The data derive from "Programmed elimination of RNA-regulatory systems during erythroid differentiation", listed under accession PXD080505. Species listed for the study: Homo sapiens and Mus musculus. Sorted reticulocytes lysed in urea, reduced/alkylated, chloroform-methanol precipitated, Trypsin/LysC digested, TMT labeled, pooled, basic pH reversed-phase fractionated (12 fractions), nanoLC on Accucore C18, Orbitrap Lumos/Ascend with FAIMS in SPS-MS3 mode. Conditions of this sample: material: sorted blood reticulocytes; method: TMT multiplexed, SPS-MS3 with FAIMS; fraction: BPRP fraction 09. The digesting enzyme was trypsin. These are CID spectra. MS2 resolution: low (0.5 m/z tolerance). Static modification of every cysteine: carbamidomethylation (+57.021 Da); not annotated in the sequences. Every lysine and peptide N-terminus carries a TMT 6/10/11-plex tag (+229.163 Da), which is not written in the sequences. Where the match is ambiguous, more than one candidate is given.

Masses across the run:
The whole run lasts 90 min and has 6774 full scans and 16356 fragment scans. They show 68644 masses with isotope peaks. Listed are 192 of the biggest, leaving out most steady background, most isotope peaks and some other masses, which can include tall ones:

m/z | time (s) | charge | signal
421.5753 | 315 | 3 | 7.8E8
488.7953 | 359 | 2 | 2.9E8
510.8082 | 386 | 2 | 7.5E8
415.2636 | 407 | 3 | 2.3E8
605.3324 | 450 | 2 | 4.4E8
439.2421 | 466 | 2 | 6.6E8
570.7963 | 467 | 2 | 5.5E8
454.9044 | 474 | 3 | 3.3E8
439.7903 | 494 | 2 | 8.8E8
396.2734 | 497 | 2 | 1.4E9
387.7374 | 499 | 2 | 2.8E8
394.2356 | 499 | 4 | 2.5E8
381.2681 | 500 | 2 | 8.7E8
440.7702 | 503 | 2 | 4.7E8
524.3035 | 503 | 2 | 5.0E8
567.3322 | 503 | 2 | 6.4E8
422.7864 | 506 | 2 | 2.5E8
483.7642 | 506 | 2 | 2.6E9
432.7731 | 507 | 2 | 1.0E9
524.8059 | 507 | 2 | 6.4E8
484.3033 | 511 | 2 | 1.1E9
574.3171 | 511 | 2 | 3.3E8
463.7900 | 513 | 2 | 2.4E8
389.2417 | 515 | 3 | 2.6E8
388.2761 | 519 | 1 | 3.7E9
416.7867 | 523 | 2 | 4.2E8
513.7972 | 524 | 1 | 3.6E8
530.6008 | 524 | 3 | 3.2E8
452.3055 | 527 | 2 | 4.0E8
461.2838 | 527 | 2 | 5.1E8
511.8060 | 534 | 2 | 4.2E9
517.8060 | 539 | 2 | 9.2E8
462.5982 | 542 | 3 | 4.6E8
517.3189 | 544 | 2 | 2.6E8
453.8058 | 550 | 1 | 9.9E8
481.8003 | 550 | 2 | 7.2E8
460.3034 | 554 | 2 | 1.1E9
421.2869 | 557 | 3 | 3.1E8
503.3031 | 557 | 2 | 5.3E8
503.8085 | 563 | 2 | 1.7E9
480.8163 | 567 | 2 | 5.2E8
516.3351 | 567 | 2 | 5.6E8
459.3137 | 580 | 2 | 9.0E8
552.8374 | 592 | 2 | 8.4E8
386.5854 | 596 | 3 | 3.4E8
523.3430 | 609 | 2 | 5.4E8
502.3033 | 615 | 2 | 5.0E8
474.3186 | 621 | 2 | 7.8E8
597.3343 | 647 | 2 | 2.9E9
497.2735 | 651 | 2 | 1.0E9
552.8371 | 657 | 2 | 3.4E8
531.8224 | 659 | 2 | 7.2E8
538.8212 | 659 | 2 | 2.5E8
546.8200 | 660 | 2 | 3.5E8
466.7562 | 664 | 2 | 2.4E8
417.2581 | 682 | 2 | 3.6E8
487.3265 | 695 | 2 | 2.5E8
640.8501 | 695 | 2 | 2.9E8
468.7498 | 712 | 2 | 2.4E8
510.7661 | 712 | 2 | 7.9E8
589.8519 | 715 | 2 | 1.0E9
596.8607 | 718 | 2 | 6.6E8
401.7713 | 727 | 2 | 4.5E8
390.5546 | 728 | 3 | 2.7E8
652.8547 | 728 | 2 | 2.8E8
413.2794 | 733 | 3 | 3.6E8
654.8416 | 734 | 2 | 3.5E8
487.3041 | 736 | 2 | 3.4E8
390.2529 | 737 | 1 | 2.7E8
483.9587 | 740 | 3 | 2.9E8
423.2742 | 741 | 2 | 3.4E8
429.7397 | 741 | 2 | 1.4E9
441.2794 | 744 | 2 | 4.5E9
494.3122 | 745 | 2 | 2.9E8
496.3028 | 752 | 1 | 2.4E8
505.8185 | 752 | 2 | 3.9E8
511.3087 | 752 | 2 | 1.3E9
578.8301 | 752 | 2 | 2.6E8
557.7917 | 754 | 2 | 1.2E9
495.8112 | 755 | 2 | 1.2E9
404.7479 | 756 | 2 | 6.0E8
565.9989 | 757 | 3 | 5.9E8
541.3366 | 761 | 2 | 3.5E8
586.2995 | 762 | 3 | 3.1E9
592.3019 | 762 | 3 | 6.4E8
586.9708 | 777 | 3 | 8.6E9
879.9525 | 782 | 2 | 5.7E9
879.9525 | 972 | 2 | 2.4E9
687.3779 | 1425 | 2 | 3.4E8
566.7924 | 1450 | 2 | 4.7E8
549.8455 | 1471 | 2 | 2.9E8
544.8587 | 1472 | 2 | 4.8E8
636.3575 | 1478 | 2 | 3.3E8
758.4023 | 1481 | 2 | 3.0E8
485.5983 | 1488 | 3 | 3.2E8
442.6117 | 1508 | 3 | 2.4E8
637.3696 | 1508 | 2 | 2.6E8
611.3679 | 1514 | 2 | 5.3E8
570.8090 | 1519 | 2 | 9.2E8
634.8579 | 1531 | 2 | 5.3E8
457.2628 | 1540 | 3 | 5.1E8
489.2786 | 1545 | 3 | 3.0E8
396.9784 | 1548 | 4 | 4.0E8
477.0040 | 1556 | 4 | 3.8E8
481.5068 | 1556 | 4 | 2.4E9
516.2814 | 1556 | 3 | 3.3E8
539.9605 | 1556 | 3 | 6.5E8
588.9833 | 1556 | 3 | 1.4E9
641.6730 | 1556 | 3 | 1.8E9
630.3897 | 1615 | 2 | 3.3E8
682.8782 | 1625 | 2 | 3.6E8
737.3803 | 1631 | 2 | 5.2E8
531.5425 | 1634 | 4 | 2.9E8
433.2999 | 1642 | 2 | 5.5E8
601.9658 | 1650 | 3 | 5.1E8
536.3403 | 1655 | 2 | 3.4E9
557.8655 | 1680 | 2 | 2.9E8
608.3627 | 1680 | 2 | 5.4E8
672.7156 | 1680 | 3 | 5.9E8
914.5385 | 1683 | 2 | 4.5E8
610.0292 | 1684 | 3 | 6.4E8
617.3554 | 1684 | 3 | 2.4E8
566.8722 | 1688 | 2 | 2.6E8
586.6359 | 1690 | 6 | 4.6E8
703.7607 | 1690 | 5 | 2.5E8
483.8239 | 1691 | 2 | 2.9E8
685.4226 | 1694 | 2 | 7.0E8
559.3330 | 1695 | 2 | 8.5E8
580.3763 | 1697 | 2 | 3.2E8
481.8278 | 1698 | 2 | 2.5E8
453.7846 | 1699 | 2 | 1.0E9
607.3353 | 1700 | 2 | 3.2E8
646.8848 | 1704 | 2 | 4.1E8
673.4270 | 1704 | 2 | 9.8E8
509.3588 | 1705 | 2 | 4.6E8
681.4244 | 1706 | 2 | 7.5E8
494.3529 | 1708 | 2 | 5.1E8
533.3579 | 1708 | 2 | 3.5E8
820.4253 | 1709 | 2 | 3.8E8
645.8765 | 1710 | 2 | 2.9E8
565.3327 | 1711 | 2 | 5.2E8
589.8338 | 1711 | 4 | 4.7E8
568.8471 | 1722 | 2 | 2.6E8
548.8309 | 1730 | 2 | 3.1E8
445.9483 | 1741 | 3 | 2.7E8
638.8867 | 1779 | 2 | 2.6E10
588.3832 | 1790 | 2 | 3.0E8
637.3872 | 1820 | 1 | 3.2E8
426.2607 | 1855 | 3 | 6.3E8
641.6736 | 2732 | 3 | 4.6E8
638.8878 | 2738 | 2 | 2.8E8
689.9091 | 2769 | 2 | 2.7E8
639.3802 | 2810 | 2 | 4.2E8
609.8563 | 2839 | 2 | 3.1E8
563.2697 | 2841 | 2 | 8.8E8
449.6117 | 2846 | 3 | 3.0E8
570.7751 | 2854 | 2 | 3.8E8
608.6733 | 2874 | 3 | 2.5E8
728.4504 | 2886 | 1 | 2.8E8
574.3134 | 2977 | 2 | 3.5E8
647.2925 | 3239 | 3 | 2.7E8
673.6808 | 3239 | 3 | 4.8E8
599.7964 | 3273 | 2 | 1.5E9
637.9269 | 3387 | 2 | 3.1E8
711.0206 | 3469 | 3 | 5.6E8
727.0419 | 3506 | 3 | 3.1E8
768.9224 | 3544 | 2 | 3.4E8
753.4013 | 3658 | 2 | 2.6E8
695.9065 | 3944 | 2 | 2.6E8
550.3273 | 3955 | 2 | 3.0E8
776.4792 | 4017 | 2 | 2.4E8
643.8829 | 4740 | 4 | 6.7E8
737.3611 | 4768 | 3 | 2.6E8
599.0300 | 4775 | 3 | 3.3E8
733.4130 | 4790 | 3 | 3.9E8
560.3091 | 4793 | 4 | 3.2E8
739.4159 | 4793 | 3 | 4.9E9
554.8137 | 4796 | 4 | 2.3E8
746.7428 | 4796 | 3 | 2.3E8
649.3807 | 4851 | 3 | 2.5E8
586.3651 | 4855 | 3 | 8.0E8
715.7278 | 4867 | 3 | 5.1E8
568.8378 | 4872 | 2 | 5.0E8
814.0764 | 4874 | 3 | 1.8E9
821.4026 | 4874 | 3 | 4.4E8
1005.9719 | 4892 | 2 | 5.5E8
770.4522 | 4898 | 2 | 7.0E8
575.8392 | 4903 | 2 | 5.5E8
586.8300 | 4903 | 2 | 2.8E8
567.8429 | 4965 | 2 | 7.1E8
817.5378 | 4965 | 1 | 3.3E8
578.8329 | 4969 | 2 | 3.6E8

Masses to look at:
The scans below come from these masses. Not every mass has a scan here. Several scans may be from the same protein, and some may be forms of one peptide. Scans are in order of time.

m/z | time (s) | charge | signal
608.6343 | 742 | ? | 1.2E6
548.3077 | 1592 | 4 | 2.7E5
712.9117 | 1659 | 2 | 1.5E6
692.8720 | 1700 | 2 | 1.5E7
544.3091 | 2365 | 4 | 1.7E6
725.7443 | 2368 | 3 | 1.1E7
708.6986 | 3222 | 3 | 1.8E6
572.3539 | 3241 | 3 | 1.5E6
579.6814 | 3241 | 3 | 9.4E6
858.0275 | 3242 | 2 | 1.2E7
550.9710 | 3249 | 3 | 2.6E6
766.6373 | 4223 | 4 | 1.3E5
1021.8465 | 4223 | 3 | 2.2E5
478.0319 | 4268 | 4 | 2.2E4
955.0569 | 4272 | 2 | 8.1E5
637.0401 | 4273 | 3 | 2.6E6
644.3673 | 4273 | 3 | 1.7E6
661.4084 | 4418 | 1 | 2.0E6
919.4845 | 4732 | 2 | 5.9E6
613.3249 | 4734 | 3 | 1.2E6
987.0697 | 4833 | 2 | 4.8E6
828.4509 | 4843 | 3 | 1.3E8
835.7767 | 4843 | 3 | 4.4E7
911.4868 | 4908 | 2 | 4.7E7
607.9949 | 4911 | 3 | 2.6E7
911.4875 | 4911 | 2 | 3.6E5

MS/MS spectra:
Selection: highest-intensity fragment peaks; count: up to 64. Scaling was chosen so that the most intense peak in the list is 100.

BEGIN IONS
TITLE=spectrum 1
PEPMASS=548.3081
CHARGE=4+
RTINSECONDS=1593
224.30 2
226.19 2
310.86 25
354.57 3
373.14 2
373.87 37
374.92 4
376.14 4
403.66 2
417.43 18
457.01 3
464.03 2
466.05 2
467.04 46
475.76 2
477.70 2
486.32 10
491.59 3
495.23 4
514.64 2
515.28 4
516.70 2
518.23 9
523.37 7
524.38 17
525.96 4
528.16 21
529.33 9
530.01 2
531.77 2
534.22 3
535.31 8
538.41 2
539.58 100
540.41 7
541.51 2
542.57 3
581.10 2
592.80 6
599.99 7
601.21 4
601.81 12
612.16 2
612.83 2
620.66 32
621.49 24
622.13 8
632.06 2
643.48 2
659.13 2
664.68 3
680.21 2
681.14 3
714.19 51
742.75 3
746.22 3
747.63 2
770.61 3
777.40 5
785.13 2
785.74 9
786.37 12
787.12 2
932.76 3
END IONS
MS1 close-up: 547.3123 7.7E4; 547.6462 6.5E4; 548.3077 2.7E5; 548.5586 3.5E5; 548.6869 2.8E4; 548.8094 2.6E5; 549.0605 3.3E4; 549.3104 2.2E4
Best match: GPGVGVHVPATPQGSPM[Oxidation]K (0.99)
Protein: Tubulin-specific chaperone cofactor E-like protein (Tbcel, Q8C5W3)
Identified fragments: 714.19 b13(2+), 467.04 b8(2+), 620.66 y3, 310.86 y3(2+), 417.43 b7(2+), 601.81 b11(2+), 786.37 b15(2+), 523.37 y2, 515.28 b9(2+), 932.76 b8, 742.75 b14(2+)

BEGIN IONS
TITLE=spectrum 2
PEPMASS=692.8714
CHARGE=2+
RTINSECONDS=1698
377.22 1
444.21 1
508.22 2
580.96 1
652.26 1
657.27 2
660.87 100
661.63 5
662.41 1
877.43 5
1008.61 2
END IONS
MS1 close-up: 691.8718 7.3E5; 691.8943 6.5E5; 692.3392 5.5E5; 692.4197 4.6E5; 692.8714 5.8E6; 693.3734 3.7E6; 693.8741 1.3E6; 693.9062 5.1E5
Best match: M[Oxidation]MPEFQK (0.90)
Protein: Cytosolic 5'-nucleotidase 3A (Nt5c3a, Q9D020)
Identified fragments: 877.43 y5, 508.22 b2, 1008.61 y6, 377.22 b1

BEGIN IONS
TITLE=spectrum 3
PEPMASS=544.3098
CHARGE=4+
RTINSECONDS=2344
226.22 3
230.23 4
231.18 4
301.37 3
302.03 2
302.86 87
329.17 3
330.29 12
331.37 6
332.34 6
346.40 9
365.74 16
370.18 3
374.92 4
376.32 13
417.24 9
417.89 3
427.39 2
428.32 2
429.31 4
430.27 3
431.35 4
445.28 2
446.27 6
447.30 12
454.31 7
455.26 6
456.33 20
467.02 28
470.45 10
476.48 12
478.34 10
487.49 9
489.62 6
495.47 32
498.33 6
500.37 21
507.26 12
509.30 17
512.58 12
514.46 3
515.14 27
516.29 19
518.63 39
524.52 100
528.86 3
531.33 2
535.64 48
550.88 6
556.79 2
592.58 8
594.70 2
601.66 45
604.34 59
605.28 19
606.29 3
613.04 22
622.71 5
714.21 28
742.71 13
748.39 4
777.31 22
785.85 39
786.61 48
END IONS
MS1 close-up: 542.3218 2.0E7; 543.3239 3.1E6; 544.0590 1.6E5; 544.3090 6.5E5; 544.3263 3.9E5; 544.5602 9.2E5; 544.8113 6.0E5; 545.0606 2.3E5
Compared with scan 1, this peptide measures about 15.99 Da lighter. Recurring here: that scan's b7(2+), b8(2+), b9(2+), b11(2+), b13(2+) and b14(2+). Shifted by that mass, divided by the ion's charge: scan 1's y2 to 507.26, y3 to 604.34, y3(2+) to 302.86.
Best match: GPGVGVHVPATPQGSPMK (0.99)
Protein: Tubulin-specific chaperone cofactor E-like protein (Tbcel, Q8C5W3)
Identified fragments: 302.86 y3(2+), 604.34 y3, 601.66 b11(2+), 785.85 b15(2+), 714.21 b13(2+), 467.02 b8(2+), 515.14 b9(2+), 605.28 y3 13C, 376.32 y1, 742.71 b14(2+), 507.26 y2, 487.49 y7(2+), 346.40 y4(2+), 417.24 b7(2+), 550.88 b10(2+), 748.39 y5

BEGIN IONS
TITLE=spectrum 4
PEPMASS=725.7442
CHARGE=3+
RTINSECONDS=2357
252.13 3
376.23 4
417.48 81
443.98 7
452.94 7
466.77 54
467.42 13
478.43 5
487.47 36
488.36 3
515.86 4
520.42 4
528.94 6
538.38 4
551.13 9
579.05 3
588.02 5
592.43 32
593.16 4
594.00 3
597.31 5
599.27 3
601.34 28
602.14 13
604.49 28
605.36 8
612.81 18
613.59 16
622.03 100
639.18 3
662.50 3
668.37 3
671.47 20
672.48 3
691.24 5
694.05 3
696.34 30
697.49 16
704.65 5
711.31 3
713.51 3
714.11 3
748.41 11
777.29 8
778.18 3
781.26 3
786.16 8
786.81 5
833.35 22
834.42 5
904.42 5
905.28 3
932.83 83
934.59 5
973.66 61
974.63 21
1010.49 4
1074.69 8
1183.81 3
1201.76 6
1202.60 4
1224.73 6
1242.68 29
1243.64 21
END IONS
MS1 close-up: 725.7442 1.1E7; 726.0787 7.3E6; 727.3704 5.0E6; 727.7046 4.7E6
Best match: GPGVGVHVPATPQGSPMK selected as M+1 (0.99)
Protein: Tubulin-specific chaperone cofactor E-like protein (Tbcel, Q8C5W3)
Identified fragments: 622.03 y10(2+), 932.83 b8, 417.48 b7(2+), 973.66 y7, 466.77 b8(2+), 487.47 y7(2+), 592.43 b11-H2O(2+), 696.34 b6, 1242.68 y10, 601.34 b11(2+), 604.49 y3, 833.35 b7, 974.63 y7 13C, 1243.64 y10 13C, 671.47 y11(2+), 612.81 y10-H2O(2+), 697.49 b6 13C, 748.41 y5, 551.13 b10(2+), 605.36 y3 13C, 1074.69 y8, 786.16 b15(2+), 1224.73 y10-H2O, 1201.76 b11, 597.31 b5, 376.23 y1, 1202.60 b11 13C, 714.11 b13(2+), 1183.81 b11-H2O

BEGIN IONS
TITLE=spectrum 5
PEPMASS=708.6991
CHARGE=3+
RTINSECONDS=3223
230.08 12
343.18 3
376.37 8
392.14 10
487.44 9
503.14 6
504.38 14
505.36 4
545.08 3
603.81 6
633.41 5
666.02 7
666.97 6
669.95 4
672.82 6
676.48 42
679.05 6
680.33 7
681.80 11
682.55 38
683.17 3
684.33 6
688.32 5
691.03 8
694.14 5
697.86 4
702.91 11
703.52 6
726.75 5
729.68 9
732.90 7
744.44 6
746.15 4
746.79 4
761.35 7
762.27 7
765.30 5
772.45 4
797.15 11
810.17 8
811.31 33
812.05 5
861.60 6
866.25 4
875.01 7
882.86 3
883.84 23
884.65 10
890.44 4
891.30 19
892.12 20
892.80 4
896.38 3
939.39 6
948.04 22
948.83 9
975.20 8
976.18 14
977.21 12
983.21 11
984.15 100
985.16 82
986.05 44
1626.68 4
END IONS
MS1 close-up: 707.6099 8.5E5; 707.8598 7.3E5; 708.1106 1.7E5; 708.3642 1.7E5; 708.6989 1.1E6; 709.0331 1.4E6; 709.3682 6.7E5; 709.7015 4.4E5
Best match: LCYVGYNIEQEQK and a sodium ion in place of a proton (+21.982 Da), position not fixed by the fragments (0.90)
Protein: Actin-related protein 2 (Actr2, P61161)
Identified fragments: 682.55 b9(2+), 811.31 y11(2+) or b11(2+), 891.30 y12(2+), 504.38 y2, 702.91 parent-H2O(3+), 487.44 y2-NH3, 729.68 y10(2+), 376.37 y1, 875.01 b12(2+), 680.33 y9(2+), 761.35 y4, 503.14 b2, 744.44 y4-NH3, 633.41 y3, 765.30 b4, 505.36 y2 13C, 343.18 b1

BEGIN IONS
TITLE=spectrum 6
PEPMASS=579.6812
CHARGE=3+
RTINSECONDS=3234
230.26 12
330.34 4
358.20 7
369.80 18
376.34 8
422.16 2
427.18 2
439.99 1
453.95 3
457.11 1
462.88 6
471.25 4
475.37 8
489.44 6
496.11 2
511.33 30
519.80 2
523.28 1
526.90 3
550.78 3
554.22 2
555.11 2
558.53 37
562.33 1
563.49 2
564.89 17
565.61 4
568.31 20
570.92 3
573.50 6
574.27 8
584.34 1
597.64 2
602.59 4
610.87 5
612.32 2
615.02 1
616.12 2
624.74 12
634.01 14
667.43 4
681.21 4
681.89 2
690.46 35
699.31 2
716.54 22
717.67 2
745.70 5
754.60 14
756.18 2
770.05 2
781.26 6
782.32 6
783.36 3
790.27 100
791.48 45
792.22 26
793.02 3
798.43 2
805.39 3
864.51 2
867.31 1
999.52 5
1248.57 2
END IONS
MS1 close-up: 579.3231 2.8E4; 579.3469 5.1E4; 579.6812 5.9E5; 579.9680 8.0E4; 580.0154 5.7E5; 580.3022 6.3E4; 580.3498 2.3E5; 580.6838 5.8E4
Best match: QIITAQDNIIK + a sodium ion in place of a proton (+21.982 Da) (site open) (0.90)
Protein: Structural maintenance of chromosomes protein 2 (Smc2, Q8CG48)
Identified fragments: 690.46 y10(2+), 511.33 b7(2+), 716.54 y4, 568.31 b8(2+), 369.80 b5-H2O(2+), 634.01 y9(2+), 624.74 b9(2+) or y9-H2O(2+), 376.34 y1, 358.20 b1, 489.44 y2, 667.43 b4-H2O, 602.59 y3, 330.34 a1, 526.90 y7(2+), 717.67 y4 13C

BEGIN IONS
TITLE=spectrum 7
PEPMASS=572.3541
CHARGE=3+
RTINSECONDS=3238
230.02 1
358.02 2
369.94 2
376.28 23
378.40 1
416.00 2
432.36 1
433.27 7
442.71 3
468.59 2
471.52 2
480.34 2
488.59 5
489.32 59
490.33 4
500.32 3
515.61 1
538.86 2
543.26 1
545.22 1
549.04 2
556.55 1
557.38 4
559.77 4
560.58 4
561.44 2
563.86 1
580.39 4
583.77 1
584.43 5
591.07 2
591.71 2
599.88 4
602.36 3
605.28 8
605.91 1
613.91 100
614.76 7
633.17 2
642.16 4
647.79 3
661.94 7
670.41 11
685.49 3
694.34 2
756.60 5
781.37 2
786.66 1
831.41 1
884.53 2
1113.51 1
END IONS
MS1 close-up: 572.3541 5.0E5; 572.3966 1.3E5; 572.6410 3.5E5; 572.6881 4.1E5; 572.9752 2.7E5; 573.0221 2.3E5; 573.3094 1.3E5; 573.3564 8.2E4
Against scan 6, the neutral mass is about 21.98 Da lighter. The peaks in common include scan 6's y1, y2 and y3. Moved by the same mass, divided by the ion's charge: that scan's b7(2+) to 500.32.
Best match: QIITAQDNIIK (0.99)
Protein: Structural maintenance of chromosomes protein 2 (Smc2, Q8CG48)
Identified fragments: 613.91 b9(2+), 489.32 y2, 376.28 y1, 670.41 b10(2+) or y10-H2O(2+), 756.60 b5, 490.33 y2 13C, 685.49 b4, 442.71 b6(2+), 602.36 y3, 500.32 b7(2+), 884.53 b6, 369.94 b5-H2O(2+)

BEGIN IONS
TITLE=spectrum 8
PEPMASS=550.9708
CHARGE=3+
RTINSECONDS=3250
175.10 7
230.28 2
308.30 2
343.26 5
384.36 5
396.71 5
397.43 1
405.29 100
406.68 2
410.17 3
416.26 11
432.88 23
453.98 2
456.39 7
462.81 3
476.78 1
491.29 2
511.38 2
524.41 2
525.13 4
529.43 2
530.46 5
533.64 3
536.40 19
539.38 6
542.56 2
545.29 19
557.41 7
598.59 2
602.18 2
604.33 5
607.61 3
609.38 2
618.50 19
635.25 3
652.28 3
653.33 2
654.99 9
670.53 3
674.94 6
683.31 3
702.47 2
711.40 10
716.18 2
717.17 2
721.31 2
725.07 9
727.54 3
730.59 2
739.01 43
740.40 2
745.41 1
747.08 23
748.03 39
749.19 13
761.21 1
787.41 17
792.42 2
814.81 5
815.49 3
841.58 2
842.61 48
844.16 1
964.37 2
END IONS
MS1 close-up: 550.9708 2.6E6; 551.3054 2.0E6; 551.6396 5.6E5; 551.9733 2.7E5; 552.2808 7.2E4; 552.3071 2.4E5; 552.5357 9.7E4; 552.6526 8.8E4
Best match: LLTIGDANGEIQR with a sodium ion in place of a proton (+21.982 Da); the site is not settled (0.90)
Protein: Histone-arginine methyltransferase CARM1 (Carm1, Q9WVG6)
Identified fragments: 739.01 b12(2+), 432.88 b6(2+), 618.50 b10(2+), 545.29 y4, 787.41 y7, 416.26 y3, 654.99 y12(2+), 557.41 b3, 456.39 b2, 175.10 y1, 674.94 b11(2+), 343.26 b1, 670.53 b4, 727.54 b5, 462.81 y8(2+)

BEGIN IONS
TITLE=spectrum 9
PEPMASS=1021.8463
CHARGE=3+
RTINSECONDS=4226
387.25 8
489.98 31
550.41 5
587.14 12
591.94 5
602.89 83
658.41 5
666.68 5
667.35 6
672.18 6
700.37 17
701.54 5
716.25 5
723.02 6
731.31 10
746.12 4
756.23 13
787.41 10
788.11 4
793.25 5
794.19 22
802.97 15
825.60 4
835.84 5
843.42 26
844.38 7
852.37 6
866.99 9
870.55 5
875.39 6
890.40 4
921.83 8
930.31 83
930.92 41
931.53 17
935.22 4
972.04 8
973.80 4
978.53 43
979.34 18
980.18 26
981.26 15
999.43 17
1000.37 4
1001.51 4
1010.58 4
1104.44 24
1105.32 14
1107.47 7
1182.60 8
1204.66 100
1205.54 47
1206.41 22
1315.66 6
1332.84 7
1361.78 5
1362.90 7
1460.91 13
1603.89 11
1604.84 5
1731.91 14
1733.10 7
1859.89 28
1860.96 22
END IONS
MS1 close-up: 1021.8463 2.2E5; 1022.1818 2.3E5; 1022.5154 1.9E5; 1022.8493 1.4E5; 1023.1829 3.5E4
Best match: DLELSTESPCELQQPEPSPFSSK (0.99)
Protein: Autophagy-related protein 2 homolog A (Atg2a, Q6P4T0)
Identified fragments: 1204.66 y9, 930.31 b14(2+), 602.89 y9(2+), 1205.54 y9 13C, 978.53 y7, 489.98 y7(2+), 1859.89 b14, 980.18 y15(2+), 843.42 y13-NH3(2+) or y13-H2O(2+), 1104.44 b8, 794.19 y5 or b12-NH3(2+), 1860.96 b14 13C, 979.34 y7 13C, 700.37 b4, 999.43 b7-H2O, 1731.91 b13, 1105.32 b8 13C, 1460.91 y11, 587.14 b3, 1603.89 b12, 787.41 b5 or y12(2+), 731.31 y11(2+), 1182.60 y19(2+), 1733.10 b13 13C, 1332.84 y10, 1107.47 y8, 1315.66 y10-NH3, 550.41 y3, 1361.78 b10, 701.54 b4 13C, 870.55 b6-H2O, 1604.84 b12 13C, 746.12 b11(2+), 1000.37 b7-H2O 13C

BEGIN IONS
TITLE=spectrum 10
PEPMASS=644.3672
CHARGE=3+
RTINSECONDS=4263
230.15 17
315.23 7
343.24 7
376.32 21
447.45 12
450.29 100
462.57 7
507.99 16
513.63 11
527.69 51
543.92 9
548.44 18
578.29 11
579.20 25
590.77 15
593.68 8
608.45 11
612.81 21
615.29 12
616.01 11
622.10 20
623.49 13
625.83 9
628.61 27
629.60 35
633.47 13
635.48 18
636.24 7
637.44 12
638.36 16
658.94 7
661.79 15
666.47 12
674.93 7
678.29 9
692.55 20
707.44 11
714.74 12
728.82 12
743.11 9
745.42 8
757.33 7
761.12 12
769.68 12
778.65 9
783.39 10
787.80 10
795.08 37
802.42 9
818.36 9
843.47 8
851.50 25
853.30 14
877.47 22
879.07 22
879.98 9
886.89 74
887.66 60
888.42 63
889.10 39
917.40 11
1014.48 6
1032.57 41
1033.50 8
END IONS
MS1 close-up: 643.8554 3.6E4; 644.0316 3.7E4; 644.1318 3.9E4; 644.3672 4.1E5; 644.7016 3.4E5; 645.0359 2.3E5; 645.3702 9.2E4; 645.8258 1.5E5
Best match: LYNVVVDTEVTAK + a sodium ion in place of a proton (+21.982 Da) (site open) (0.40)
Protein: Structural maintenance of chromosomes protein 2 (Smc2, Q8CG48), if the peptide is right
Identified fragments: 450.29 b6-H2O(2+), 527.69 b7(2+), 795.08 y12(2+), 877.47 y6, 376.32 y1, 692.55 b10(2+), 548.44 y3, 507.99 y7(2+), 769.68 b12-H2O(2+), 447.45 y2, 578.29 b8(2+), 778.65 b12(2+), 743.11 b11(2+), 818.36 b5, 343.24 b1, 315.23 a1, 1014.48 y7

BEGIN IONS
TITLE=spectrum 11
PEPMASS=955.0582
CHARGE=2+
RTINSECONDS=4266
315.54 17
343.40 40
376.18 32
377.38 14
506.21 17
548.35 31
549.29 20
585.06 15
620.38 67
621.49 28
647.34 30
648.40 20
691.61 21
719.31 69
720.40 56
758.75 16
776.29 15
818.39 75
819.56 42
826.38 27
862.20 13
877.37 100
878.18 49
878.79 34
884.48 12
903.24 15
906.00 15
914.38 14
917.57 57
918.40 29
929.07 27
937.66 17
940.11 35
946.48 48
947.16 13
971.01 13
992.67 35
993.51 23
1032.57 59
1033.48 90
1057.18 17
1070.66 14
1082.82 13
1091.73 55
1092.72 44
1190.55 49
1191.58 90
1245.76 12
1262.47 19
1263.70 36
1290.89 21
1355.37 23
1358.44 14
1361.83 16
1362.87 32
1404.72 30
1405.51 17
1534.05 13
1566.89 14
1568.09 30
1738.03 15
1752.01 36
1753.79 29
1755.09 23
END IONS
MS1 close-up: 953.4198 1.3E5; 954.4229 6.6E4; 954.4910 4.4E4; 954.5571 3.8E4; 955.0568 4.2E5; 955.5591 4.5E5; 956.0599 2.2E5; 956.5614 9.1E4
Best match: LYNVVVDTEVTAK (0.99)
Protein: Structural maintenance of chromosomes protein 2 (Smc2, Q8CG48)
Identified fragments: 877.37 y6, 818.39 b5, 719.31 b4, 620.38 b3, 1032.57 b7, 917.57 b6, 1091.73 y8, 1190.55 y9, 878.18 y6 13C, 1092.72 y8 13C, 819.56 b5 13C, 343.40 b1, 992.67 y7, 376.18 y1, 548.35 y3, 647.34 y4, 918.40 b6 13C, 621.49 b3 13C, 993.51 y7 13C, 691.61 a4, 1262.47 b9, 506.21 b2, 1361.83 b10, 776.29 y5, 1566.89 y12, 1534.05 b12, 1245.76 b9-NH3

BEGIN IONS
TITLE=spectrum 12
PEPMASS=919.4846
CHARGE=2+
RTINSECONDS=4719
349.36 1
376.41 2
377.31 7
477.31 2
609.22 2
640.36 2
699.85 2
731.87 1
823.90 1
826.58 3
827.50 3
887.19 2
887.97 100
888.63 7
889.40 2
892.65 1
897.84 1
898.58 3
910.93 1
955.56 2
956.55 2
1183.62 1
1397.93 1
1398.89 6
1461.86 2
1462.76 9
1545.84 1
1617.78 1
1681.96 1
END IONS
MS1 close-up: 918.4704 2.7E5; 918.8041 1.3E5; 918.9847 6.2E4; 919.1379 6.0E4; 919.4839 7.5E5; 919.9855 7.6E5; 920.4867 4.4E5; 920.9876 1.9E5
Best match: FPYM[Oxidation]VEWYTK (0.99)
Protein: Cytosolic 5'-nucleotidase 3A (Nt5c3a, Q9D020)
Identified fragments: 1462.76 b9, 377.31 b1, 826.58 y4, 477.31 y2, 376.41 y1

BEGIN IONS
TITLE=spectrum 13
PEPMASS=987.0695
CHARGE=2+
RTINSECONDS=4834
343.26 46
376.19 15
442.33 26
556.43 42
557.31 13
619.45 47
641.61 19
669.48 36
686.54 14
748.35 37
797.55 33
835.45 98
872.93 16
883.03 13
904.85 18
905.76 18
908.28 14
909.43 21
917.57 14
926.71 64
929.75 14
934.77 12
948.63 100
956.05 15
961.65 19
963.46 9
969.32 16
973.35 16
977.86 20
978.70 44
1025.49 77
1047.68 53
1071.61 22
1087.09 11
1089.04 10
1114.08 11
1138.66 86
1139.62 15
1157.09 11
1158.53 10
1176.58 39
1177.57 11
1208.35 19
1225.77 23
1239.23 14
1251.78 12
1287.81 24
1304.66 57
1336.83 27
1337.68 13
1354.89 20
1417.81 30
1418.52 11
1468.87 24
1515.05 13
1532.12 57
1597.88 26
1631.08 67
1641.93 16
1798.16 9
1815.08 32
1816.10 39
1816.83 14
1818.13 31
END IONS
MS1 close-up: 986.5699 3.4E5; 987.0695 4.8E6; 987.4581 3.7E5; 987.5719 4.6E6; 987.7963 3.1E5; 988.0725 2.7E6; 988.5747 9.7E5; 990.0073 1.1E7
Best match: IVNLQEVLSENEK (0.99)
Protein: Structural maintenance of chromosomes protein 2 (Smc2, Q8CG48)
Identified fragments: 948.63 y6, 835.45 y5, 1138.66 b8, 1025.49 b7, 1631.08 y12, 926.71 b6, 1304.66 y9, 1532.12 y11, 1047.68 y7, 619.45 y3, 343.26 b1, 556.43 b3, 1176.58 y8, 748.35 y4, 669.48 b4, 797.55 b5, 1417.81 y10, 1336.83 b10-H2O, 1597.88 b12, 442.33 b2, 1468.87 b11, 1225.77 b9, 909.43 b6-NH3, 1354.89 b10, 641.61 a4, 376.19 y1, 1139.62 b8 13C, 1337.68 b10-H2O 13C, 557.31 b3 13C, 1177.57 y8 13C

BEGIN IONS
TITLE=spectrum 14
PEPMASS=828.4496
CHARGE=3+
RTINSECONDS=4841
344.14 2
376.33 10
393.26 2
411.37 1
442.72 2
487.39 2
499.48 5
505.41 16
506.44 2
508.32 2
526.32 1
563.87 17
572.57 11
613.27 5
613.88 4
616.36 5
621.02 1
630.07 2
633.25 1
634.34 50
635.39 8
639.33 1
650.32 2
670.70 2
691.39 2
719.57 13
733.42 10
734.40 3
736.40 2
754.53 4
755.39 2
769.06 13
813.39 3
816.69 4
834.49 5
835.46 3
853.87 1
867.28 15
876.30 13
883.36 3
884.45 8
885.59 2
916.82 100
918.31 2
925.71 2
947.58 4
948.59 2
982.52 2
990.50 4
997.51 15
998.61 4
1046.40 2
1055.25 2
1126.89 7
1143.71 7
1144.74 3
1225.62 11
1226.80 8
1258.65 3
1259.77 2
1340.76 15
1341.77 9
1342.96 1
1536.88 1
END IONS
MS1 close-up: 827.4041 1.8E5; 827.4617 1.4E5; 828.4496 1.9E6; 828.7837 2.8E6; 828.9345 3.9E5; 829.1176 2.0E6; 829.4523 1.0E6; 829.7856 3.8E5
Best match: EQYYAIEVDPVLTVEEK (0.99)
Protein: Cytosolic 5'-nucleotidase 3A (Nt5c3a, Q9D020)
Identified fragments: 634.34 y3, 505.41 y2, 867.28 b13-H2O(2+) or b5-NH3, 997.51 b6, 1340.76 b9 or y10-NH3, 769.06 b11(2+), 719.57 b10(2+), 876.30 b13(2+), 572.57 y8(2+), 1225.62 b8, 733.42 y4, 376.33 y1, 1226.80 b8 13C, 635.39 y3 13C, 884.45 b5, 1143.71 y8, 616.36 y3-H2O, 834.49 y5, 613.27 b8(2+), 998.61 b6 13C, 947.58 y6, 1258.65 y9, 835.46 y5 13C, 734.40 y4 13C, 1144.74 y8 13C, 813.39 b4, 925.71 b14(2+), 506.44 y2 13C, 1259.77 y9 13C, 885.59 b5 13C, 948.59 y6 13C, 650.32 b3, 1536.88 b11

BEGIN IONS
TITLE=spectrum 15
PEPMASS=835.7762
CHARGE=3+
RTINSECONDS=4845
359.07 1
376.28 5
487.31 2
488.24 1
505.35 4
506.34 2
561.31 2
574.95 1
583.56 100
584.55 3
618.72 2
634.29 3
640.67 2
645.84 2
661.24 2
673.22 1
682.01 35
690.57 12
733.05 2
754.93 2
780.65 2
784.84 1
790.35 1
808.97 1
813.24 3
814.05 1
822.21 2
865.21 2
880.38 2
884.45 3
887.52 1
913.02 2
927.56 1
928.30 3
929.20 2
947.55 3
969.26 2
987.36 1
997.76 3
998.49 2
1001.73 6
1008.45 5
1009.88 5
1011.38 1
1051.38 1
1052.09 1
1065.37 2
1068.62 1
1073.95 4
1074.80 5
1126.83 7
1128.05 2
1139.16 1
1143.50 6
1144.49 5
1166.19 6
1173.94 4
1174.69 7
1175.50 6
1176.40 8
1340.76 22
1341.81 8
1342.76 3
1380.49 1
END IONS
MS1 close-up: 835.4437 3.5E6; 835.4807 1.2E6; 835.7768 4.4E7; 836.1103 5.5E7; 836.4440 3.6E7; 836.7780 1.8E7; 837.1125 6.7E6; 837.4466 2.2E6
Best match: unknown

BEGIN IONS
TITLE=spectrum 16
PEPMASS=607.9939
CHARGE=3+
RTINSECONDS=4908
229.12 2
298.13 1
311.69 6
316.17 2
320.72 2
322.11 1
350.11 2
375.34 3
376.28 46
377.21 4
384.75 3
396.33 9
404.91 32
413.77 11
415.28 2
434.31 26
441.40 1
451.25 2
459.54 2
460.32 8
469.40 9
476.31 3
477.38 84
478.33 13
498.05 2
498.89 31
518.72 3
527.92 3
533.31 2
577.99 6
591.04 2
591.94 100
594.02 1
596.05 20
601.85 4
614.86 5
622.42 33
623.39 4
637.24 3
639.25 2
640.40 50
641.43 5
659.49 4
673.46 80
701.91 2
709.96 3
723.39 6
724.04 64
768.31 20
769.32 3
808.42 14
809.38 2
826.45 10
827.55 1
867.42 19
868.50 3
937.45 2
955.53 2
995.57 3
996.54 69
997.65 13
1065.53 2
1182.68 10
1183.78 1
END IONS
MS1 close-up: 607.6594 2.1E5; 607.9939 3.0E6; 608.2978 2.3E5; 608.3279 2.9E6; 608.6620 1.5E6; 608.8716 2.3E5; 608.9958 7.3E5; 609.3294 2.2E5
Compared with scan 12, this peptide measures about 15.99 Da lighter. The peaks in common include scan 12's y1, y2 and y4.
Best match: FPYMVEWYTK (0.99)
Protein: Cytosolic 5'-nucleotidase 3A (Nt5c3a, Q9D020)
Identified fragments: 591.94 b7(2+), 477.38 y2, 673.46 b8(2+), 996.54 b6, 724.04 b9(2+), 640.40 y3, 376.28 y1, 622.42 y3-H2O, 498.89 b6(2+), 434.31 b5(2+), 768.31 b4, 867.42 b5, 808.42 y4-H2O, 997.65 b6 13C, 413.77 y4(2+), 1182.68 b7, 826.45 y4, 469.40 y5-H2O(2+), 460.32 y2-NH3, 723.39 y9(2+), 641.43 y3 13C, 868.50 b5 13C, 769.32 b4 13C, 637.24 b3, 527.92 y6(2+), 320.72 y3(2+), 809.38 y4-H2O 13C, 955.53 y5, 827.55 y4 13C, 1183.78 b7 13C

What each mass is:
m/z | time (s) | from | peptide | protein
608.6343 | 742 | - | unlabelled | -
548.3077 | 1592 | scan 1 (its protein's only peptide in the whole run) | GPGVGVHVPATPQGSPM[Oxidation]K | Tbcel (rests on one peptide)
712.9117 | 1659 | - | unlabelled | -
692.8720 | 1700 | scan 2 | M[Oxidation]MPEFQK | Nt5c3a
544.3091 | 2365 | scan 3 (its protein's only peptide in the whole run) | GPGVGVHVPATPQGSPMK | Tbcel (rests on one peptide)
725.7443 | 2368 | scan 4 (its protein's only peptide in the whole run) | GPGVGVHVPATPQGSPMK selected as M+1 | Tbcel (rests on one peptide)
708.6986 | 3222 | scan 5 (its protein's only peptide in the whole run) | LCYVGYNIEQEQK with a sodium ion in place of a proton (+21.982 Da) (unlocalised) | Actr2 (rests on one peptide)
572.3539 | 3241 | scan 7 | QIITAQDNIIK | Smc2
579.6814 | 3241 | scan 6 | QIITAQDNIIK with a sodium ion in place of a proton (+21.982 Da) (unlocalised) | Smc2
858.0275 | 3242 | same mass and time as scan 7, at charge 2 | QIITAQDNIIK | Smc2
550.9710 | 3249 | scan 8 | LLTIGDANGEIQR and a sodium ion in place of a proton (+21.982 Da), position not fixed by the fragments | Carm1
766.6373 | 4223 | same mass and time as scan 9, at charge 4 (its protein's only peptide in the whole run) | DLELSTESPCELQQPEPSPFSSK | Atg2a (rests on one peptide)
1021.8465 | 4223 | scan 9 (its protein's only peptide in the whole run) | DLELSTESPCELQQPEPSPFSSK | Atg2a (rests on one peptide)
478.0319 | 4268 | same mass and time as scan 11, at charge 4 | LYNVVVDTEVTAK | Smc2
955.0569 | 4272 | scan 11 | LYNVVVDTEVTAK | Smc2
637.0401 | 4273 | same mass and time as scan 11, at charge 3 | LYNVVVDTEVTAK | Smc2
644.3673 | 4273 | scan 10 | LYNVVVDTEVTAK plus a sodium ion in place of a proton (+21.982 Da), site not determined (only a guess) | Smc2, if the peptide is right
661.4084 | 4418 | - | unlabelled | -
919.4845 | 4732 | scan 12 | FPYM[Oxidation]VEWYTK | Nt5c3a
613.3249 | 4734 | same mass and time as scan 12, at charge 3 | FPYM[Oxidation]VEWYTK | Nt5c3a
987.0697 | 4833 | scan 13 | IVNLQEVLSENEK | Smc2
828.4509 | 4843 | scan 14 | EQYYAIEVDPVLTVEEK | Nt5c3a
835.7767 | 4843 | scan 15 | unlabelled | -
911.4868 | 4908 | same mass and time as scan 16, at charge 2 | FPYMVEWYTK | Nt5c3a
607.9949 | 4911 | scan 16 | FPYMVEWYTK | Nt5c3a
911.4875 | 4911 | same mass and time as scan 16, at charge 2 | FPYMVEWYTK | Nt5c3a

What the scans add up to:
- Scans 2, 12, 14 and 16: 3 peptides of Cytosolic 5'-nucleotidase 3A (Nt5c3a, Q9D020). These scans cover residues 46-52 and 124-150 of its 331 residues.
- Scans 6, 7, 11 and 13: 3 peptides of Structural maintenance of chromosomes protein 2 (Smc2, Q8CG48). These scans cover residues 260-272, 549-561 and 880-890 of its 1191 residues. Scan 10 may belong here too.